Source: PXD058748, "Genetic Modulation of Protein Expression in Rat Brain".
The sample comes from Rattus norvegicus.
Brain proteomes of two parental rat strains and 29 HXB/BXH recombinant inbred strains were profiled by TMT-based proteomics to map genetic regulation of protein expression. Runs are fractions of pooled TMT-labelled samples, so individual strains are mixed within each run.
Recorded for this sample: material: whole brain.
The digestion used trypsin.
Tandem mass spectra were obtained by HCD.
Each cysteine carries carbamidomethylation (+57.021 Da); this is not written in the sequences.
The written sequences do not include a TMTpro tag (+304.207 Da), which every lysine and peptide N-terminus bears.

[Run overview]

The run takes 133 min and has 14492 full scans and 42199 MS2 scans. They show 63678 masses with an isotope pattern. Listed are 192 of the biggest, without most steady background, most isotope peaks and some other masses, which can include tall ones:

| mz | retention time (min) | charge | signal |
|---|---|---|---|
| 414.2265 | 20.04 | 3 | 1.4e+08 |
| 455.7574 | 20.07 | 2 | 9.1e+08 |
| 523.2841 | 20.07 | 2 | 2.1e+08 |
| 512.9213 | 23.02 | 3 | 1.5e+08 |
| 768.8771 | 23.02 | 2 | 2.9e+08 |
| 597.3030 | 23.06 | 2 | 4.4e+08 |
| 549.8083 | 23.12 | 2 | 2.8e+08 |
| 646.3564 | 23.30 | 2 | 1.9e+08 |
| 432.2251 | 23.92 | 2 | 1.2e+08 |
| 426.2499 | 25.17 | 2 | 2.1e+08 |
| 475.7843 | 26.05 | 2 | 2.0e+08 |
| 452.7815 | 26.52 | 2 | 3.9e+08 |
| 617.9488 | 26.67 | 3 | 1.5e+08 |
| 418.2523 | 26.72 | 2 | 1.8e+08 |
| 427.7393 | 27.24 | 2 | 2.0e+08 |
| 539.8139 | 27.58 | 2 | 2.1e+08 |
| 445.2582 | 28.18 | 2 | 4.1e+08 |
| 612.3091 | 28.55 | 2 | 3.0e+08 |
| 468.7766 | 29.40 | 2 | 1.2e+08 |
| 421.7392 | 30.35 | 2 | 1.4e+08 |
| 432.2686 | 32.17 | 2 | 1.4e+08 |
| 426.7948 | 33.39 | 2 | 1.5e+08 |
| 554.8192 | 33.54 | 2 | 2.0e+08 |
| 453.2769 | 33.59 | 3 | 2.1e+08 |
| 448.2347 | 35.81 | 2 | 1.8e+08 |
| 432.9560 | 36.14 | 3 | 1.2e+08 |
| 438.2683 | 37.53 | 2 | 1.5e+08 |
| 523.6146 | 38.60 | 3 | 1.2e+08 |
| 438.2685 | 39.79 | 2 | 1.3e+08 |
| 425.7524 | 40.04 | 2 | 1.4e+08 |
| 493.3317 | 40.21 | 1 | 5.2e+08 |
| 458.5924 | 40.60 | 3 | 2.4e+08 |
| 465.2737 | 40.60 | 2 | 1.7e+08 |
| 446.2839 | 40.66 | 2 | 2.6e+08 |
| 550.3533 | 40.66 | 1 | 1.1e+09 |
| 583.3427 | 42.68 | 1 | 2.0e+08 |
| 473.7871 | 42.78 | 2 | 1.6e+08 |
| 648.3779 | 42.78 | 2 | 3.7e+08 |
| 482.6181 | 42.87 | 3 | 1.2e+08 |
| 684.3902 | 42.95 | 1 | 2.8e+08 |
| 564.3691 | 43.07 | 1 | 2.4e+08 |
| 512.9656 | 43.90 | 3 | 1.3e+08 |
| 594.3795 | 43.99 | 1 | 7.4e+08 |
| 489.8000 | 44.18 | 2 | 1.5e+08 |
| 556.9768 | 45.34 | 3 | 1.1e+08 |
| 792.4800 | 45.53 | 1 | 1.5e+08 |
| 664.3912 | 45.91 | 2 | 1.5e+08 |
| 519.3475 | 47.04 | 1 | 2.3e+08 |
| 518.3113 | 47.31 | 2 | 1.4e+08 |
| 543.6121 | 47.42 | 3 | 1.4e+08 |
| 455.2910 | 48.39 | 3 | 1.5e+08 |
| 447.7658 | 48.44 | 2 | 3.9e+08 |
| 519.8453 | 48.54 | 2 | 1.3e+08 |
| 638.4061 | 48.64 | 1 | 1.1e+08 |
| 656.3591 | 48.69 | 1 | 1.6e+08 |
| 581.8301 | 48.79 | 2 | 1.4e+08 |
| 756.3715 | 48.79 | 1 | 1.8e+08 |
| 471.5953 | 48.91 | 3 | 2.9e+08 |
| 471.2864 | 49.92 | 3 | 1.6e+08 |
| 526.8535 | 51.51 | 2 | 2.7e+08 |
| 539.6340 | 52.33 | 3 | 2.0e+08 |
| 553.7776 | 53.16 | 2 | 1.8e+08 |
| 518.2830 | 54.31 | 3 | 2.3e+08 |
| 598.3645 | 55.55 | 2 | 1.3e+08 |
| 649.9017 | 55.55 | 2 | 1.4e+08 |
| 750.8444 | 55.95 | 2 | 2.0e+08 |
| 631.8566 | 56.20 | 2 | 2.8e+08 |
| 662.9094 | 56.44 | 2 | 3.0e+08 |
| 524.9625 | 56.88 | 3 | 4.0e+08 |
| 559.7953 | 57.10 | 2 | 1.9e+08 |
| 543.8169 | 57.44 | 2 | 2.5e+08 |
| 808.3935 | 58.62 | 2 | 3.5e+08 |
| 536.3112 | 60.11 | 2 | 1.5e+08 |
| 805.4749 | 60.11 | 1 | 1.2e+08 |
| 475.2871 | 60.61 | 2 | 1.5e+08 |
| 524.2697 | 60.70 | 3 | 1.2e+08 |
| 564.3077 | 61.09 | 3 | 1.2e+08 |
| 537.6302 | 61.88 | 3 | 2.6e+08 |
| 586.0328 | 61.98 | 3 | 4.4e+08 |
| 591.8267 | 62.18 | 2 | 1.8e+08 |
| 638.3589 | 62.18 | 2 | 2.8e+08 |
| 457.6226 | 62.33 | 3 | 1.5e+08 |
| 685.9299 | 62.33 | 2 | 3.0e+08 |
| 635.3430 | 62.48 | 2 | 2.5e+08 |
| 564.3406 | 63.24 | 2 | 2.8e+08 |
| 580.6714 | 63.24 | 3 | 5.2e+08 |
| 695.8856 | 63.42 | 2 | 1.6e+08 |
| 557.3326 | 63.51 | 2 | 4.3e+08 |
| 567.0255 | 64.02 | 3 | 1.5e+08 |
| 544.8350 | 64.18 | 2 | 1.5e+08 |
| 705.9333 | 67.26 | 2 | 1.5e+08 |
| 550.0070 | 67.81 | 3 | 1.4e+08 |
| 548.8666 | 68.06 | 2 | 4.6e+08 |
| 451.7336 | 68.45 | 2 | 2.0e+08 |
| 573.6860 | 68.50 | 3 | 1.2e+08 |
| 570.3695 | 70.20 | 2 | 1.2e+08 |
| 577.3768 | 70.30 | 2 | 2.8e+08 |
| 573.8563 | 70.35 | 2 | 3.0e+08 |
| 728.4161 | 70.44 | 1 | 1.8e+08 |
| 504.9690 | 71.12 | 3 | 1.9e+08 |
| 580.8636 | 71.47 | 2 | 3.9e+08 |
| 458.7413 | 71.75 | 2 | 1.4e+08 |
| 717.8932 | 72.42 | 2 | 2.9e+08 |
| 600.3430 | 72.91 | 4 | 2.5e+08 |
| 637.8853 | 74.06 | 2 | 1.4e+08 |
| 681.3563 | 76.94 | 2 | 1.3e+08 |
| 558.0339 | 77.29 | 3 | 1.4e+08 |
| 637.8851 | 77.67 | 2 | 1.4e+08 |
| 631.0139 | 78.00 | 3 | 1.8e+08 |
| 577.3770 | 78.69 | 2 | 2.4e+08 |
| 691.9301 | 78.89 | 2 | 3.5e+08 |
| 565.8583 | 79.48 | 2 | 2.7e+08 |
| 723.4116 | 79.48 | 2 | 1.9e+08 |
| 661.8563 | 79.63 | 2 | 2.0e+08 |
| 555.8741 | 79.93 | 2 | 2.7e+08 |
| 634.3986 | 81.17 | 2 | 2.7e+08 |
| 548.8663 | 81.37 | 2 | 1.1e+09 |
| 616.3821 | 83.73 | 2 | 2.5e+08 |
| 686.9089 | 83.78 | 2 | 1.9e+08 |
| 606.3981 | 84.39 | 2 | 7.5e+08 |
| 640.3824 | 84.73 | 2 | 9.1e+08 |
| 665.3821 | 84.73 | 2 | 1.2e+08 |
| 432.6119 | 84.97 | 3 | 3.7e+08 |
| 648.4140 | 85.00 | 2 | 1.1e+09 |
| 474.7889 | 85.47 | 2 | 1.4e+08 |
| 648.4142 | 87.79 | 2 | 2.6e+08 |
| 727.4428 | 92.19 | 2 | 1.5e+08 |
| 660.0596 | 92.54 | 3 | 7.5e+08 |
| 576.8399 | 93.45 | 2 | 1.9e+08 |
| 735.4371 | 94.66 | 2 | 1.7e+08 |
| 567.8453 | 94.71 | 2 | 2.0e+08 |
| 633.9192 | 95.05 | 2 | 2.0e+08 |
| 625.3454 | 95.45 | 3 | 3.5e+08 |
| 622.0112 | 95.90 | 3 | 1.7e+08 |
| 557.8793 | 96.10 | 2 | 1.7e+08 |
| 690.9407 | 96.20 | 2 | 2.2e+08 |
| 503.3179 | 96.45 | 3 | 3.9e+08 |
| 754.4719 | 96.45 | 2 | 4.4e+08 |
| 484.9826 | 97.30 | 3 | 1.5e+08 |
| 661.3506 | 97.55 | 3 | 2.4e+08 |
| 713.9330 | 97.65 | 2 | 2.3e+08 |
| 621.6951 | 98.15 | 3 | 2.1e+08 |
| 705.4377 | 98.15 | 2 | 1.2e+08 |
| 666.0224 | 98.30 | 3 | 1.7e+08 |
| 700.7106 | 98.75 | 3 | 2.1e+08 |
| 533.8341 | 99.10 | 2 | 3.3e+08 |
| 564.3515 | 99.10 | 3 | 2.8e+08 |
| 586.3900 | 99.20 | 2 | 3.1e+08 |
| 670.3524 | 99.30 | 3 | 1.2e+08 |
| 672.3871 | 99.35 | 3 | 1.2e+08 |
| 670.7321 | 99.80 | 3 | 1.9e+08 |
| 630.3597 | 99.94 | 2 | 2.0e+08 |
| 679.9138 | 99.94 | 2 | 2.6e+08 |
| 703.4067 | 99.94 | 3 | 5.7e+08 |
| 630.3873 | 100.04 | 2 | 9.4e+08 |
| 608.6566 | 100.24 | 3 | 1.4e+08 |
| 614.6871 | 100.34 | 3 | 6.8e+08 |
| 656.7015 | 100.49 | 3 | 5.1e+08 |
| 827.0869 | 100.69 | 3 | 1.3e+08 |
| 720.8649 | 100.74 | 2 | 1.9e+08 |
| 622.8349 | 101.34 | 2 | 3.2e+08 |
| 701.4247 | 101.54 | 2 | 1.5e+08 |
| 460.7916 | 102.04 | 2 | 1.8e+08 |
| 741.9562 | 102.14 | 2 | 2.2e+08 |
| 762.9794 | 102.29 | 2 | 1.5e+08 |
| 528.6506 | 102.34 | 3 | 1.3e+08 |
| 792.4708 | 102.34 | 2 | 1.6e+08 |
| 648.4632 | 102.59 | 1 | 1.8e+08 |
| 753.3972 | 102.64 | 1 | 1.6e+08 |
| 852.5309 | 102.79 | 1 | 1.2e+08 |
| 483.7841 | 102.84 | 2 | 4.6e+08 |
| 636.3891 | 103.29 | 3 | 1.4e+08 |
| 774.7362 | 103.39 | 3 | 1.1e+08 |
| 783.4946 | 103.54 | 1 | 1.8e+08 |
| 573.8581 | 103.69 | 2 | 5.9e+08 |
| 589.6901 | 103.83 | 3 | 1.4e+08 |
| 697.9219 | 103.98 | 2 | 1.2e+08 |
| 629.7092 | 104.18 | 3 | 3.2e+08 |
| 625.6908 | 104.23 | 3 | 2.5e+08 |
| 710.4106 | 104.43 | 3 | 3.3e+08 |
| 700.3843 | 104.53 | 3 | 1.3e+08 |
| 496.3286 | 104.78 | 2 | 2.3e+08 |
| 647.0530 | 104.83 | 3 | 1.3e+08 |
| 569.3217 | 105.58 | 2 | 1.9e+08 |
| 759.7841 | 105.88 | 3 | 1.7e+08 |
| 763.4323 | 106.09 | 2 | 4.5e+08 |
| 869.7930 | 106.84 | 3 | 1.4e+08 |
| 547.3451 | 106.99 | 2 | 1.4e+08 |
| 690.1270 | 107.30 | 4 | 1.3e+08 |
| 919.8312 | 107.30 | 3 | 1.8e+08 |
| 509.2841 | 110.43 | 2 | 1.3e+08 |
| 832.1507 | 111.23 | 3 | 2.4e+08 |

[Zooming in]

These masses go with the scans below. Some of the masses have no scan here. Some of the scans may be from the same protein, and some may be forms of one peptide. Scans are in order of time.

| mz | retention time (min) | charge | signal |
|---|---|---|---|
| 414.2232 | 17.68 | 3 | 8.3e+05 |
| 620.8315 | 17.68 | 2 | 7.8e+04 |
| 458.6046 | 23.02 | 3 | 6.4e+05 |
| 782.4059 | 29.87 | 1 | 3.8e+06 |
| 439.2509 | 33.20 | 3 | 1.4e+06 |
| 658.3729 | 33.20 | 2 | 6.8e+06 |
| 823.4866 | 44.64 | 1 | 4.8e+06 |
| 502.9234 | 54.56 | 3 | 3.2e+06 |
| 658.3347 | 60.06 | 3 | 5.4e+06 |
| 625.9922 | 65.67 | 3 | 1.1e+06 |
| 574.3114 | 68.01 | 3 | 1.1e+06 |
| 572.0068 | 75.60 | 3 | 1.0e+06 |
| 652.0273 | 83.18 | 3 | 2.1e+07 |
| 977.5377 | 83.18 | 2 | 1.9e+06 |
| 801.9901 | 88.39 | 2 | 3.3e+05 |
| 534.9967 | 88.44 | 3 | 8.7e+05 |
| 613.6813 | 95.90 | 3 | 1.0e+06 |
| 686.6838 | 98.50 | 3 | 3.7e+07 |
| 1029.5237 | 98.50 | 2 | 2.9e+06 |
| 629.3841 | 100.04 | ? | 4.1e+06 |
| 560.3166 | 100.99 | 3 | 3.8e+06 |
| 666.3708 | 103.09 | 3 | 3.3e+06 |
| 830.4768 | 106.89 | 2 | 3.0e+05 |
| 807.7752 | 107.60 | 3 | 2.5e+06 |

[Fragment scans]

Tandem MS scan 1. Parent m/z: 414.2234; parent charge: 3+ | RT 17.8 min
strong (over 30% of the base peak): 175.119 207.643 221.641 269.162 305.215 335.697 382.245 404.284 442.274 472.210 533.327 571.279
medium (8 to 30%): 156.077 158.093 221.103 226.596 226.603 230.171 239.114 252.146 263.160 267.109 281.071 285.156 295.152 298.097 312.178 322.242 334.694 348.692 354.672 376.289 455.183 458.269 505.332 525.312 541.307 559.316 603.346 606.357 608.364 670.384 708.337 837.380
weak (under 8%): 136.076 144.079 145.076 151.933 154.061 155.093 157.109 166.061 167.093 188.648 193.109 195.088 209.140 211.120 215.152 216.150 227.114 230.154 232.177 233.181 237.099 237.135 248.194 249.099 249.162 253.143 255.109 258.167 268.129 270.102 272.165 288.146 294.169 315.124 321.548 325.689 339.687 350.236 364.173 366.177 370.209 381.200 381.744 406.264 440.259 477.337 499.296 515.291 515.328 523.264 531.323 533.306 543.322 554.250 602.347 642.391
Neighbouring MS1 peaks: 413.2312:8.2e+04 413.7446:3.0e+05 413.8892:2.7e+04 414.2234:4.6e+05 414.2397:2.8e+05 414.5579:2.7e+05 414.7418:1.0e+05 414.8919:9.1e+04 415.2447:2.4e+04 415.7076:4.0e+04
Labelled peaks:
175.119,y(1) +R
312.178,y(2) +H
472.210,y(3) +C
571.279,y(4) +V
708.337,y(5) +H
354.672,y(5)^2+
837.380,y(6) +E
404.284,b(1) +V
533.327,b(2) +E
670.384,b(3) +H
335.697,b(3)^2+
157.109,y(1)-H2O
158.093,y(1)-NH3
294.169,y(2)-H2O
295.152,y(2)-NH3
455.183,y(3)-NH3
554.250,y(4)-NH3
376.289,a(1)
505.332,a(2)
642.391,a(3)
209.140,int(HV-CO)
237.135,int(HV)
239.114,int(EH-CO)
249.099,int(EH-H2O)
267.109,int(EH)
270.102,int(CH-CO)
298.097,int(CH)
366.177,int(EHV)
305.215,tag ion
Match: VEHVCHR (very high)
From: Phosphatidylinositol-3,4,5-trisphosphate-dependent Rac exchange factor 2 (Prex2, A0ABK0L6V7)

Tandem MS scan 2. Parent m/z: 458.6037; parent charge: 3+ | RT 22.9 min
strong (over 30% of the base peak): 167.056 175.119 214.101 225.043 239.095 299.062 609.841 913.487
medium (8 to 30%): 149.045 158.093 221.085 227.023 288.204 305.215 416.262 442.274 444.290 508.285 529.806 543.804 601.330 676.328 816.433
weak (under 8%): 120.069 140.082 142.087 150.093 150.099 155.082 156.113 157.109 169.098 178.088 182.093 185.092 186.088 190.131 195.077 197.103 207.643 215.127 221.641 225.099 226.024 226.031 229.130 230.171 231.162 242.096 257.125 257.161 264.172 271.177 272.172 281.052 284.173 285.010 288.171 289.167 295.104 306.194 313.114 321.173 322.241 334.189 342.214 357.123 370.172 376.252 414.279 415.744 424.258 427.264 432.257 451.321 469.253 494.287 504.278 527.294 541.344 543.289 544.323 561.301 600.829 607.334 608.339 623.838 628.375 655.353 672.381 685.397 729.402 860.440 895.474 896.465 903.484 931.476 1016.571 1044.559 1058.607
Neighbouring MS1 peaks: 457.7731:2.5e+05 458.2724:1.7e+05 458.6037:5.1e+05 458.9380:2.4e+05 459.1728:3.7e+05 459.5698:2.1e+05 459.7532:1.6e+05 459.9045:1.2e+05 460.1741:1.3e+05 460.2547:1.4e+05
Labelled peaks:
175.119,y(1) +R
288.204,y(2) +L
416.262,y(4) +GA
544.323,y(5) +Q
672.381,y(6) +Q
729.402,y(7) +G
816.433,y(8) +S
913.487,y(9) +P
231.162,b(1)^2+ +R
415.744,b(5)^2+
508.285,b(7)^2+ +QG
543.804,b(8)^2+ +A
157.109,y(1)-H2O
158.093,y(1)-NH3
271.177,y(2)-NH3
342.214,y(3)-NH3
527.294,y(5)-NH3
655.353,y(6)-NH3
895.474,y(9)-H2O
896.465,y(9)-NH3
541.344,b(2)-NH3
628.375,b(3)-NH3
685.397,b(4)-NH3
257.125,int(QGA)
370.172,int(PSGQ)
305.215,tag ion
Match: RPSGQQGALR (very high)
From: PILR alpha-associated neural protein (Pianp, Q5U2P6)

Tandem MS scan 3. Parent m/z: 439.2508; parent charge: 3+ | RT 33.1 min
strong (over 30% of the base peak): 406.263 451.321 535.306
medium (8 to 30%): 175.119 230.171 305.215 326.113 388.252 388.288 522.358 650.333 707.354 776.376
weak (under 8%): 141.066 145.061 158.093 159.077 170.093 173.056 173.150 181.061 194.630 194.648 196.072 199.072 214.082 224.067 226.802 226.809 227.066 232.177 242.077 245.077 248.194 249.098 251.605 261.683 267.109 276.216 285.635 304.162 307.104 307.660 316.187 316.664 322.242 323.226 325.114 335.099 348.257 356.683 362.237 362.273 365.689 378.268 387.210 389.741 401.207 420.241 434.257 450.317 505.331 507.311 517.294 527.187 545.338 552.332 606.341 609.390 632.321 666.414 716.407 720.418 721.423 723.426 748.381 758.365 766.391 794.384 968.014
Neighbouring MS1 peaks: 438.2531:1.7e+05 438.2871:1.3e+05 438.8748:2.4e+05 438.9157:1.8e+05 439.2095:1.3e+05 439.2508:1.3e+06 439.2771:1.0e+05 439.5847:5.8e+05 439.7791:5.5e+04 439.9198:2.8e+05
Labelled peaks:
451.321,y(1) +K
522.358,y(2) +A
261.683,y(2)^2+
609.390,y(3) +S
666.414,y(4) +G
406.263,b(1) +T
535.306,b(2) +E
650.333,b(3) +D
707.354,b(4) +G
794.384,b(5) +S
505.331,y(2)-NH3
517.294,b(2)-H2O
632.321,b(3)-H2O
776.376,b(5)-H2O
378.268,a(1)
507.311,a(2)
766.391,a(5)
141.066,int(SA-H2O)
145.061,int(GS)
159.077,int(SA)
173.056,int(DG)
227.066,int(ED-H2O)
245.077,int(ED)
305.215,tag ion
Match: TEDGSAK (very high)
From: Sodium/calcium exchanger 2 (Slc8a2, P48768)

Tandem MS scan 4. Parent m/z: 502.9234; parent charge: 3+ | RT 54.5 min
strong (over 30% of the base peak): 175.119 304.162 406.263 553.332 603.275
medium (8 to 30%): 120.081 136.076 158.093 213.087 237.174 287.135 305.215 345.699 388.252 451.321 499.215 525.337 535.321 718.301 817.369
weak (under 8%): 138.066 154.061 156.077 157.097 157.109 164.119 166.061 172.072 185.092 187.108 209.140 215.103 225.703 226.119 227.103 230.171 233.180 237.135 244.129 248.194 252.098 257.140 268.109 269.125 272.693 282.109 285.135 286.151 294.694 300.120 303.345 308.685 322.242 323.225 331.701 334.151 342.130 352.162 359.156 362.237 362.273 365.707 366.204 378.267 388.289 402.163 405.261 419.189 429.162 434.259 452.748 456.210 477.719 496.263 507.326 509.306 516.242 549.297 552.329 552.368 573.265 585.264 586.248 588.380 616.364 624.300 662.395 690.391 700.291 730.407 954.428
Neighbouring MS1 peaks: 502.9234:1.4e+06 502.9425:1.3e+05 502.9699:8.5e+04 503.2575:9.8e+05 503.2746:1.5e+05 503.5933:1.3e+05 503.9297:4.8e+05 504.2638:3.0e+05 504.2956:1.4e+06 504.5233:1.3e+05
Labelled peaks:
175.119,y(1) +R
304.162,y(2) +E
419.189,y(3) +D
516.242,y(4) +P
603.275,y(5) +S
718.301,y(6) +D
817.369,y(7) +V
954.428,y(8) +H
477.719,y(8)^2+
406.263,b(1) +T
553.332,b(2) +F
690.391,b(3) +H
345.699,b(3)^2+
452.748,b(5)^2+ +VD
496.263,b(6)^2+ +S
157.109,y(1)-H2O
158.093,y(1)-NH3
286.151,y(2)-H2O
287.135,y(2)-NH3
402.163,y(3)-NH3
499.215,y(4)-NH3
585.264,y(5)-H2O
586.248,y(5)-NH3
700.291,y(6)-H2O
535.321,b(2)-H2O
378.267,a(1)
525.337,a(2)
662.395,a(3)
157.097,int(SP-CO)
185.092,int(SP)
187.108,int(VD-CO)
209.140,int(HV-CO)
213.087,int(PD)
215.103,int(VD)
237.135,int(HV)
257.140,int(FH-CO)
282.109,int(DSP-H2O)
285.135,int(FH)
300.120,int(DSP)
342.130,int(PDE)
352.162,int(HVD)
429.162,int(SPDE)
120.081,imm(F)
305.215,tag ion
Match: TFHVDSPDER (very high)
From: RAC-beta serine/threonine-protein kinase (Akt2, P47197)

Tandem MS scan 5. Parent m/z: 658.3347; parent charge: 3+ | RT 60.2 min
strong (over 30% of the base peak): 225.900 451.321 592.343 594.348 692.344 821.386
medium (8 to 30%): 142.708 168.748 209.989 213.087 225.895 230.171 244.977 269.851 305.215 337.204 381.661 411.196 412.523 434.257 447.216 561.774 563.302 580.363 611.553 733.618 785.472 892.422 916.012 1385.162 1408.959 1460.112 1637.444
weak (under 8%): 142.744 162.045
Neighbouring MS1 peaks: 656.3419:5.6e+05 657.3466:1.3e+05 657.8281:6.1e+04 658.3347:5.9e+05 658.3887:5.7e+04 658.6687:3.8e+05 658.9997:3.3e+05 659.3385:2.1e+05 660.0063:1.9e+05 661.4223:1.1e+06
Labelled peaks:
451.321,y(1) +K
580.363,y(2) +E
434.257,b(1) +E
563.302,b(2) +E
692.344,b(3) +E
821.386,b(4) +E
892.422,b(5) +A
305.215,tag ion
Match: EEEEAAAETEEK (very high)
From: Protein flightless-1 homolog (Flii, Q5RKI5)

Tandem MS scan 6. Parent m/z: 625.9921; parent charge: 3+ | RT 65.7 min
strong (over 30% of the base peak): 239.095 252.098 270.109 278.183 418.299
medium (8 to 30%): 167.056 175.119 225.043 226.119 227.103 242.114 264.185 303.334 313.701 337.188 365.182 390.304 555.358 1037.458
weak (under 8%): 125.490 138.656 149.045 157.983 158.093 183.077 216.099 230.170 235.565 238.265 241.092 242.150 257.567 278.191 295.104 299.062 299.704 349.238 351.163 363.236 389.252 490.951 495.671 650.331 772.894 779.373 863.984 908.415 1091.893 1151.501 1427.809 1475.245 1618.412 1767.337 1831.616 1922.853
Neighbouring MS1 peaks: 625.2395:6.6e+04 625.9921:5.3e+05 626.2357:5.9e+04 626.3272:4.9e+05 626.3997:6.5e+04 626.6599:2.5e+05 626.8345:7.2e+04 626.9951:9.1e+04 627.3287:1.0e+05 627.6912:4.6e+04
Labelled peaks:
175.119,y(1) +R
389.252,y(3) +TL
650.331,y(5) +CT
779.373,y(6) +E
908.415,y(7) +E
1037.458,y(8) +E
1151.501,y(9) +N
418.299,b(1) +L
555.358,b(2) +H
278.183,b(2)^2+
313.701,b(3)^2+ +A
363.236,b(4)^2+ +V
158.093,y(1)-NH3
390.304,a(1)
Match: LHAVNEEECTTLR (very high)
From: Enoyl-CoA delta isomerase 2 (Eci2, Q5XIC0)

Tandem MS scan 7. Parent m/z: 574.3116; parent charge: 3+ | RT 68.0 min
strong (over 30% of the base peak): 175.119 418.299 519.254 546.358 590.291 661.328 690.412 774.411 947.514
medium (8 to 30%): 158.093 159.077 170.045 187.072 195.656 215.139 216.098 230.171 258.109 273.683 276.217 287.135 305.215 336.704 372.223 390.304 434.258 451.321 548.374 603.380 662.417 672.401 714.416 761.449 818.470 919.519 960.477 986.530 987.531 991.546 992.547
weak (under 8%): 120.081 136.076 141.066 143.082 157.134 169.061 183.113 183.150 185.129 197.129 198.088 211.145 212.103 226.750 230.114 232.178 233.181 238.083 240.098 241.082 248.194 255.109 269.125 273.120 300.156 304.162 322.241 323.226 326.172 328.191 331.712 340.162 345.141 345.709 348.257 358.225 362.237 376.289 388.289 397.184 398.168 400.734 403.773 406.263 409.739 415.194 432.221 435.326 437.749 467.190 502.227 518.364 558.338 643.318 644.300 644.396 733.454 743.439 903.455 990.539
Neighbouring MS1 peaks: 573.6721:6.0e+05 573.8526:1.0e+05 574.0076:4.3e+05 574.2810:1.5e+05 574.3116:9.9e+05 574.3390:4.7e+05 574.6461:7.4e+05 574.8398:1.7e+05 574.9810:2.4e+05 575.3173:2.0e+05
Labelled peaks:
175.119,y(1) +R
304.162,y(2) +E
432.221,y(3) +Q
519.254,y(4) +S
590.291,y(5) +A
661.328,y(6) +A
774.411,y(7) +I
903.455,y(8) +E
960.477,y(9) +G
418.299,b(1) +I
546.358,b(2) +Q
603.380,b(3) +G
690.412,b(4) +S
761.449,b(5) +A
818.470,b(6) +G
947.514,b(7) +E
158.093,y(1)-NH3
287.135,y(2)-NH3
415.194,y(3)-NH3
502.227,y(4)-NH3
643.318,y(6)-H2O
644.300,y(6)-NH3
672.401,b(4)-H2O
743.439,b(5)-H2O
390.304,a(1)
518.364,a(2)
662.417,a(4)
733.454,a(5)
919.519,a(7)
141.066,int(SA-H2O)
143.082,int(AA)
157.134,int(IA-CO)
159.077,int(SA)
169.061,int(GE-H2O)
185.129,int(IA)
187.072,int(GE)
198.088,int(SQ-H2O)
212.103,int(AAS-H2O)
216.098,int(SQ)
230.114,int(AAS)
240.098,int(QE-H2O)
255.109,int(QGS-H2O)
258.109,int(QE)
273.120,int(QGS)
300.156,int(GEI)
345.141,int(SQE)
305.215,tag ion
Match: IQGSAGEIAASQER (very high)
From: NFX1-type zinc finger-containing protein 1 (Znfx1, Q7TP99)

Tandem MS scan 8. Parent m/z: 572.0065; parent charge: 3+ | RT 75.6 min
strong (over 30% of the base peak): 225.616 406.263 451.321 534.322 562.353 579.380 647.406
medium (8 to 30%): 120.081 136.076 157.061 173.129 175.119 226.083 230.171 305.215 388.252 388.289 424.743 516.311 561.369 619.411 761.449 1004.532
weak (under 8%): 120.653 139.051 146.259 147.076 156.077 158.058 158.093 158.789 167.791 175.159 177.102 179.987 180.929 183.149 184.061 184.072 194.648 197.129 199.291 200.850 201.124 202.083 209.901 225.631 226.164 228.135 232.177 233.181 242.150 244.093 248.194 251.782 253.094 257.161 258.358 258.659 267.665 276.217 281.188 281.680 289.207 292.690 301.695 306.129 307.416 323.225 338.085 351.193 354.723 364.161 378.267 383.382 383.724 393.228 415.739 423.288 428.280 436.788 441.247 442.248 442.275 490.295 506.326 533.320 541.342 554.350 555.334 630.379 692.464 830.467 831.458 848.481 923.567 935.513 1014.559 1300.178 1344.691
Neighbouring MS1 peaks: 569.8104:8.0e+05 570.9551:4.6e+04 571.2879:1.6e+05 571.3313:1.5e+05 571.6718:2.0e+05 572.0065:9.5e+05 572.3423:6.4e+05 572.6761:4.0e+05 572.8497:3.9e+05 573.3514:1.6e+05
Labelled peaks:
451.321,y(1) +K
226.164,y(1)^2+
579.380,y(2) +Q
692.464,y(3) +L
406.263,b(1) +T
534.322,b(2) +Q
647.406,b(3) +L
761.449,b(4) +N
848.481,b(5) +S
935.513,b(6) +S
561.369,y(2)-H2O
562.353,y(2)-NH3
281.680,y(2)-NH3^2+
516.311,b(2)-H2O
630.379,b(3)-NH3
830.467,b(5)-H2O
831.458,b(5)-NH3
1004.532,b(7)-H2O
378.267,a(1)
506.326,a(2)
619.411,a(3)
173.129,int(SL-CO)
184.072,int(NS-H2O)
201.124,int(SL)
202.083,int(NS)
228.135,int(LN)
242.150,int(QL)
305.215,tag ion
Match: TQLNSSSLQK (very high)
From: Serine/threonine-protein kinase MARK2 (Mark2, O08679)

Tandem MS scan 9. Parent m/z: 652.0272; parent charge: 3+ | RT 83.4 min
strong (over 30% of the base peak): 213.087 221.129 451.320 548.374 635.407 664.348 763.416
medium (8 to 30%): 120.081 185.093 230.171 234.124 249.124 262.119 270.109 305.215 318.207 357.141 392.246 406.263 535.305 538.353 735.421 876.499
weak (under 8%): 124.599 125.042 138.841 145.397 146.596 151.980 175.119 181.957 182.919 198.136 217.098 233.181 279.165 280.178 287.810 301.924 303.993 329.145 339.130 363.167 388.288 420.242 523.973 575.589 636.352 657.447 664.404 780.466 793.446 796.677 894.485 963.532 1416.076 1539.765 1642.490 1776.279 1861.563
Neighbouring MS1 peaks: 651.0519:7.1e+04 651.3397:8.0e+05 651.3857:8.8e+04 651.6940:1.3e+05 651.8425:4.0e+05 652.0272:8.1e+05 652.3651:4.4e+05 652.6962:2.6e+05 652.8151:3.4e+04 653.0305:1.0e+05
Labelled peaks:
451.320,y(1) +K
538.353,y(2) +S
635.407,y(3) +P
318.207,y(3)^2+
894.485,y(6) +DGS
406.263,b(1) +T
535.305,b(2) +E
664.348,b(3) +E
763.416,b(4) +V
876.499,b(5) +L
963.532,b(6) +S
636.352,a(3)
735.421,a(4)
270.109,int(PDG)
329.145,int(GSPS)
357.141,int(SPDG)
305.215,tag ion
Match: TEEVLSPDGSPSK (very high)
From: Gamma-adducin (Add3, Q62847)

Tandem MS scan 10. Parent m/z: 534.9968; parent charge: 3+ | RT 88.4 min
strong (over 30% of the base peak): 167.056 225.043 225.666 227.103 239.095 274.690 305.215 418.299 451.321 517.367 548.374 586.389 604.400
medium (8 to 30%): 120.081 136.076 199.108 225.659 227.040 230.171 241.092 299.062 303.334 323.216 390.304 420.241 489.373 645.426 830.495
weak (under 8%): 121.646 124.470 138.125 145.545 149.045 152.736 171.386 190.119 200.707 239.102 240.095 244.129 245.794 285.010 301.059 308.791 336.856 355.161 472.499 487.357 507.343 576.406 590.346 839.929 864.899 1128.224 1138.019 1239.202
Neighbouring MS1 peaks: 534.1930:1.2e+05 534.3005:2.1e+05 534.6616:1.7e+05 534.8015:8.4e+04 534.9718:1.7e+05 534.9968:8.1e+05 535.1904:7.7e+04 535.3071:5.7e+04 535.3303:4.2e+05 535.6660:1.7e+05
Labelled peaks:
451.321,y(1) +K
548.374,y(2) +P
274.690,y(2)^2+
645.426,y(3) +P
323.216,y(3)^2+
418.299,b(1) +L
517.367,b(2) +V
604.400,b(3) +S
830.495,b(5) +PE
586.389,b(3)-H2O
390.304,a(1)
489.373,a(2)
576.406,a(3)
199.108,int(PE-CO)
227.103,int(PE)
355.161,int(PEQ)
305.215,tag ion
Match: LVSPEQPPK (very high)
From: Erythrocyte membrane protein band 4.1-like 2 (Epb41l2, A0A0G2K162)

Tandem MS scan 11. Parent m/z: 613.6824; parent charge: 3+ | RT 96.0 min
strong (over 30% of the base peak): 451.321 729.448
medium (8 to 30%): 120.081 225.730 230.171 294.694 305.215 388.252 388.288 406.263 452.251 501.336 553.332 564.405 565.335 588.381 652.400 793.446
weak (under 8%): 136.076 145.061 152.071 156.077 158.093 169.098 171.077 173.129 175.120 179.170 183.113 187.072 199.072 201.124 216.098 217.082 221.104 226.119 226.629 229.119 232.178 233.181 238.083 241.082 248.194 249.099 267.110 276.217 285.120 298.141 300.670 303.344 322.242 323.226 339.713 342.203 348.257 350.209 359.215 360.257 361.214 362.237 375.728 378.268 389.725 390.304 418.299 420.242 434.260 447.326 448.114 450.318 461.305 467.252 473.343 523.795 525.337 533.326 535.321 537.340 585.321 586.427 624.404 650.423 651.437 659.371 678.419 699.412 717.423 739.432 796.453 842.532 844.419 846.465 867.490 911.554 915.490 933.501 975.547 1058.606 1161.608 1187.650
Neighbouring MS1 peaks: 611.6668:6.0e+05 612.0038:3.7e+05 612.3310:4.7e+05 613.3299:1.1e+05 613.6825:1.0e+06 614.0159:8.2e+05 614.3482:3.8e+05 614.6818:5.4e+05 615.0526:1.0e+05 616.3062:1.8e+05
Labelled peaks:
451.321,y(1) +K
588.381,y(2) +H
294.694,y(2)^2+
717.423,y(3) +E
359.215,y(3)^2+
846.465,y(4) +E
933.501,y(5) +S
467.252,y(5)^2+
523.795,y(6)^2+ +L
1161.608,y(7) +D
452.251,b(1) +M[+15.9949]
565.335,b(2) +L
678.419,b(3) +L
793.446,b(4) +D
699.412,y(3)-H2O
350.209,y(3)-H2O^2+
915.490,y(5)-H2O
501.336,b(2)-CH4SO
729.448,b(4)-CH4SO
842.532,b(5)-CH4SO
975.547,b(6)-H2O
1058.606,b(7)-CH4SO
1187.650,b(8)-CH4SO
537.340,a(2)
650.423,a(3)
342.203,int(LLD)
305.215,tag ion
Match: M[+15.9949]LLDLSEEHK (high)
From: COMM domain containing 2 (Predicted), isoform CRA_c (Commd2, A6JVG7)

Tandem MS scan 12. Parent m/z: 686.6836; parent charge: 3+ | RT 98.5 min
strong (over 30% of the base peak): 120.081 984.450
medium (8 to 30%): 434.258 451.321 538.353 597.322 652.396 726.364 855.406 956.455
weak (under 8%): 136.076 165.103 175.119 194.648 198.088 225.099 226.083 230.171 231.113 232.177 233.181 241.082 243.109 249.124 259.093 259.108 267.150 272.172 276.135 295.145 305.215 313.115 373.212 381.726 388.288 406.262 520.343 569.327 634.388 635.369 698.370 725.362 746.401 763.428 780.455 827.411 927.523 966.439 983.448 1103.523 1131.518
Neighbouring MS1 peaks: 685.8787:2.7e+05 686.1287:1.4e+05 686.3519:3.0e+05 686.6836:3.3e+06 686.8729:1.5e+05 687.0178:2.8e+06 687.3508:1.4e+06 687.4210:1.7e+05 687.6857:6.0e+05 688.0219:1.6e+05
Labelled peaks:
451.321,y(1) +K
538.353,y(2) +S
652.396,y(3) +N
780.455,y(4) +Q
927.523,y(5) +F
434.258,b(1) +E
597.322,b(2) +Y
726.364,b(3) +E
855.406,b(4) +E
984.450,b(5) +E
1131.518,b(6) +F
520.343,y(2)-H2O
634.388,y(3)-H2O
635.369,y(3)-NH3
763.428,y(4)-NH3
381.726,y(4)-H2O^2+
966.439,b(5)-H2O
406.262,a(1)
569.327,a(2)
698.370,a(3)
827.411,a(4)
956.455,a(5)
1103.523,a(6)
241.082,int(EE-H2O)
243.109,int(QN)
259.093,int(EE)
267.150,int(FF-CO)
276.135,int(FQ)
295.145,int(FF)
120.081,imm(F)
136.076,imm(Y)
305.215,tag ion
Match: EYEEEFFQNSK (very high)
From: Dynamin-like GTPase OPA1, mitochondrial (Opa1, Q2TA68)

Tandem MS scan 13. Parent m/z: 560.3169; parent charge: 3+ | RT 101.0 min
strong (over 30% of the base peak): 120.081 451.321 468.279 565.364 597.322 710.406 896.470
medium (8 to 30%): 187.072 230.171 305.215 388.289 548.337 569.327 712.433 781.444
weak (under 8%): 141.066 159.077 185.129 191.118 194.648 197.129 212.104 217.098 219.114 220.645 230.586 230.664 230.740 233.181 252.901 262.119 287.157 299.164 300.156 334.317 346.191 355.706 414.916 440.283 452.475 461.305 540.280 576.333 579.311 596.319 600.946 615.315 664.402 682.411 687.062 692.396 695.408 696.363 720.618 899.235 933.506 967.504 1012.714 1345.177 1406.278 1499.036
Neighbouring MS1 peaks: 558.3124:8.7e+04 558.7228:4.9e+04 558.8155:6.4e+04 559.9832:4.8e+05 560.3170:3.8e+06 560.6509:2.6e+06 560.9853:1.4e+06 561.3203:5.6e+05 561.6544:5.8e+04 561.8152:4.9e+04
Labelled peaks:
451.321,y(1) +K
565.364,y(2) +N
712.433,y(3) +F
468.279,b(1) +Y
597.322,b(2) +E
710.406,b(3) +L
781.444,b(4) +A
896.470,b(5) +D
967.504,b(6) +A
548.337,y(2)-NH3
695.408,y(3)-NH3
579.311,b(2)-H2O
692.396,b(3)-H2O
440.283,a(1)
569.327,a(2)
682.411,a(3)
159.077,int(AD-CO)
185.129,int(LA)
187.072,int(AD)
191.118,int(AF-CO)
219.114,int(AF)
262.119,int(FN)
300.156,int(LAD)
120.081,imm(F)
305.215,tag ion
Match: YELADAFNK (very high)
From: E3 ubiquitin-protein ligase (Ubr1, D5MTG9)

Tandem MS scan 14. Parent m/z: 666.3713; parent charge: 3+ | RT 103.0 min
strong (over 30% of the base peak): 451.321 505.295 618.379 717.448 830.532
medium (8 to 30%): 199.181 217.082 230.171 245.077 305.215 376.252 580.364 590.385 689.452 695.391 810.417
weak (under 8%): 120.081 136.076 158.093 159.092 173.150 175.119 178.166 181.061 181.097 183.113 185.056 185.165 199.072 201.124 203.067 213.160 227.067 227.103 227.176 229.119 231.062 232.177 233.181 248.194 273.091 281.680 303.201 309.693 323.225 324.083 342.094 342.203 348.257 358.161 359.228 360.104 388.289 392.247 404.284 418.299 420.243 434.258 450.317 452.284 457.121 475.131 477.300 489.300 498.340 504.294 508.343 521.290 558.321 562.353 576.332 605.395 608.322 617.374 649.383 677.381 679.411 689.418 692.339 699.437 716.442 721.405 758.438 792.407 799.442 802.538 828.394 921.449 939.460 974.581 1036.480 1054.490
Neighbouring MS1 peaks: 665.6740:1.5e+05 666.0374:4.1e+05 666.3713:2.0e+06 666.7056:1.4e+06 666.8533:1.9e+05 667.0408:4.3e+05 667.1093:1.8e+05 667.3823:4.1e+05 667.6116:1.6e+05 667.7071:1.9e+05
Labelled peaks:
451.321,y(1) +K
580.364,y(2) +E
695.391,y(3) +D
810.417,y(4) +D
939.460,y(5) +E
1054.490,y(6) +D
376.252,b(1) +A
505.295,b(2) +E
618.379,b(3) +L
717.448,b(4) +V
830.532,b(5) +L
562.353,y(2)-H2O
281.680,y(2)-H2O^2+
677.381,y(3)-H2O
792.407,y(4)-H2O
921.449,y(5)-H2O
1036.480,y(6)-H2O
699.437,b(4)-H2O
348.257,a(1)
477.300,a(2)
590.385,a(3)
689.452,a(4)
802.538,a(5)
185.165,int(LV-CO)
199.181,int(LI-CO)
201.124,int(ID-CO)
203.067,int(DD-CO)
213.160,int(LV)
217.082,int(DE-CO)
227.067,int(DE-H2O)
227.176,int(LI)
229.119,int(ID)
231.062,int(DD)
245.077,int(DE)
342.094,int(DED-H2O)
342.203,int(ELV)
358.161,int(IDE)
360.104,int(DED)
475.131,int(DEDD)
305.215,tag ion
Match: AELVLIDEDDEK (very high)
From: Paralemmin A kinase anchor protein (Pakap, A0A8I6A5A3)

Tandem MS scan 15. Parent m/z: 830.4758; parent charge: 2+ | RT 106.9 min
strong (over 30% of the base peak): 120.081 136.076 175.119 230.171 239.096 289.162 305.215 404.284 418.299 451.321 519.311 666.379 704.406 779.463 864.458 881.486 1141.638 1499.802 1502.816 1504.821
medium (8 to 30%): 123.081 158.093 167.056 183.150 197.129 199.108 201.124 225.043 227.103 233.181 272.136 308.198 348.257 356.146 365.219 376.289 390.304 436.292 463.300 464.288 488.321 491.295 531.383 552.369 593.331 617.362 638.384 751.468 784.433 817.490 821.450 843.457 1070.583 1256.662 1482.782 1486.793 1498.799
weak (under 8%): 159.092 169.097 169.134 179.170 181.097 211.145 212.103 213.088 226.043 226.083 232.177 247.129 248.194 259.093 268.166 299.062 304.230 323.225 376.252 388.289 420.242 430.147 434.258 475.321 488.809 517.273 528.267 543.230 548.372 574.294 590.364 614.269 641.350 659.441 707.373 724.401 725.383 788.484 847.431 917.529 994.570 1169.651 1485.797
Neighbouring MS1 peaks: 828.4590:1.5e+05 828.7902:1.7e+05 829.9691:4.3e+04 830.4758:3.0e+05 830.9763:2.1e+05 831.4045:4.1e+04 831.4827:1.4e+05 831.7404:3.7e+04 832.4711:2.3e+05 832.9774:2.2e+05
Labelled peaks:
175.119,y(1) +R
289.162,y(2) +N
517.273,y(4) +VE
574.294,y(5) +G
784.433,y(7) +PI
881.486,y(8) +P
994.570,y(9) +L
1141.638,y(10) +F
1256.662,y(11) +D
404.284,b(1) +V
519.311,b(2) +D
666.379,b(3) +F
779.463,b(4) +L
158.093,y(1)-NH3
272.136,y(2)-NH3
864.458,y(8)-NH3
376.289,a(1)
638.384,a(3)
751.468,a(4)
268.166,int(PIG)
308.198,int(LPP)
365.219,int(PPIG)
464.288,int(PPIGV)
593.331,int(PPIGVE)
120.081,imm(F)
305.215,tag ion
Match: VDFLPPIGVENR (very high)
From: alpha-1,2-Mannosidase (Man1a1, A0A0G2JW29)

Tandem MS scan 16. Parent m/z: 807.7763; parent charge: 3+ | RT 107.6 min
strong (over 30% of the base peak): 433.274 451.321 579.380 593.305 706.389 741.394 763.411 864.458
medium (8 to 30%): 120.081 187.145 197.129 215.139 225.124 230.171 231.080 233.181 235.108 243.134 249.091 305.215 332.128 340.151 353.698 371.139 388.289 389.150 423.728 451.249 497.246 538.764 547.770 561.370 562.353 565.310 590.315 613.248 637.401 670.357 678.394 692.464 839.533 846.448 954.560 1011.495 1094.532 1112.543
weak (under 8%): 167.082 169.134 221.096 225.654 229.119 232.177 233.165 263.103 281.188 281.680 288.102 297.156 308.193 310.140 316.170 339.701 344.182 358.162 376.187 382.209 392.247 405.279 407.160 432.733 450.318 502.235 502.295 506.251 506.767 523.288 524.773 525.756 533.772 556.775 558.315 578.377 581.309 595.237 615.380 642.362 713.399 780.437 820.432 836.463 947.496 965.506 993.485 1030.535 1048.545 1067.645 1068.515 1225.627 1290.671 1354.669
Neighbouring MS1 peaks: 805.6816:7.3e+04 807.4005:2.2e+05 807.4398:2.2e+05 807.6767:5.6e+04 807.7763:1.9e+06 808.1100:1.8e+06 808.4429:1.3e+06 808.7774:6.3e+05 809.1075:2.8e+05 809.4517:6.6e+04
Labelled peaks:
451.321,y(1) +K
579.380,y(2) +Q
692.464,y(3) +L
839.533,y(4) +F
954.560,y(5) +D
1067.645,y(6) +I
433.274,b(1) +Q
593.305,b(2) +C
706.389,b(3) +I
763.411,b(4) +G
864.458,b(5) +T
1011.495,b(6) +M[+15.9949]
1112.543,b(7) +T
1225.627,b(8) +I
1354.669,b(9) +E
561.370,y(2)-H2O
562.353,y(2)-NH3
281.680,y(2)-NH3^2+
846.448,b(5)-H2O
947.496,b(6)-CH4SO
993.485,b(6)-H2O
1048.545,b(7)-CH4SO
1094.532,b(7)-H2O
1290.671,b(9)-CH4SO
405.279,a(1)
565.310,a(2)
678.394,a(3)
836.463,a(5)
187.145,int(TI-CO)
197.129,int(TI-H2O)
215.139,int(TI)
221.096,int(TM[+15.9949]-CO)
225.124,int(IE-H2O)
229.119,int(ID)
231.080,int(TM[+15.9949]-H2O)
235.108,int(DF-CO)
243.134,int(IE)
249.091,int(TM[+15.9949])
263.103,int(DF)
340.151,int(EID-H2O)
344.182,int(TIE)
358.162,int(EID)
376.187,int(IDF)
407.160,int(GTM[+15.9949]T)
120.081,imm(F)
305.215,tag ion
Match: QCIGTM[+15.9949]TIEIDFLQK (very high)
From: Vesicle-fusing ATPase (Nsf, Q9QUL6)

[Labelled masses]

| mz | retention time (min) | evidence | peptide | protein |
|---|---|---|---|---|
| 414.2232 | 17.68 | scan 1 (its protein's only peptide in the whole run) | VEHVCHR | Prex2 (rests on one peptide) |
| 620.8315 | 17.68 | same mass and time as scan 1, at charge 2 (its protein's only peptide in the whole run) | VEHVCHR | Prex2 (rests on one peptide) |
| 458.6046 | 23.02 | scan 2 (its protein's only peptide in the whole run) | RPSGQQGALR | Pianp (rests on one peptide) |
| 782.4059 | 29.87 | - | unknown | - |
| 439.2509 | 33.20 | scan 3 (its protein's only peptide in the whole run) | TEDGSAK | Slc8a2 (rests on one peptide) |
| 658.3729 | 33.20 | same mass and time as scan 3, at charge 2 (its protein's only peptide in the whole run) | TEDGSAK | Slc8a2 (rests on one peptide) |
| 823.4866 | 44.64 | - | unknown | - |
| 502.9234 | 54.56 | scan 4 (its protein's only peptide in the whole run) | TFHVDSPDER | Akt2 (rests on one peptide) |
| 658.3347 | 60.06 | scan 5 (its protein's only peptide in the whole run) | EEEEAAAETEEK | Flii (rests on one peptide) |
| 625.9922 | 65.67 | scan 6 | LHAVNEEECTTLR | Eci2 |
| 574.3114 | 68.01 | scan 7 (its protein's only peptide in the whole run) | IQGSAGEIAASQER | Znfx1 (rests on one peptide) |
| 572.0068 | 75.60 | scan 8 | TQLNSSSLQK | Mark2 |
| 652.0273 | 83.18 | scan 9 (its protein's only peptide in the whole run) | TEEVLSPDGSPSK | Add3 (rests on one peptide) |
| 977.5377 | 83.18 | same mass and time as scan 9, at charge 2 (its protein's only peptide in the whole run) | TEEVLSPDGSPSK | Add3 (rests on one peptide) |
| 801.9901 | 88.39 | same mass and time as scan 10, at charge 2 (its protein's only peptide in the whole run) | LVSPEQPPK | Epb41l2 (rests on one peptide) |
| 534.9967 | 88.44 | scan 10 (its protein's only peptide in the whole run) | LVSPEQPPK | Epb41l2 (rests on one peptide) |
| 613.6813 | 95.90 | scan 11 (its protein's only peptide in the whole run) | M[+15.9949]LLDLSEEHK | Commd2 (rests on one peptide) |
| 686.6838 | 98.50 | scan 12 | EYEEEFFQNSK | Opa1 |
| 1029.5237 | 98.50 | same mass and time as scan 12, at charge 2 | EYEEEFFQNSK | Opa1 |
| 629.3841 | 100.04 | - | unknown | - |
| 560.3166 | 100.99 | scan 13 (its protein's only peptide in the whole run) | YELADAFNK | Ubr1 (rests on one peptide) |
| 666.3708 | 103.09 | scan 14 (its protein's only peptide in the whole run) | AELVLIDEDDEK | Pakap (rests on one peptide) |
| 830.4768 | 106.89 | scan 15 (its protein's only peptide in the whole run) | VDFLPPIGVENR | Man1a1 (rests on one peptide) |
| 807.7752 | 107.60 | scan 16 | QCIGTM[+15.9949]TIEIDFLQK | Nsf |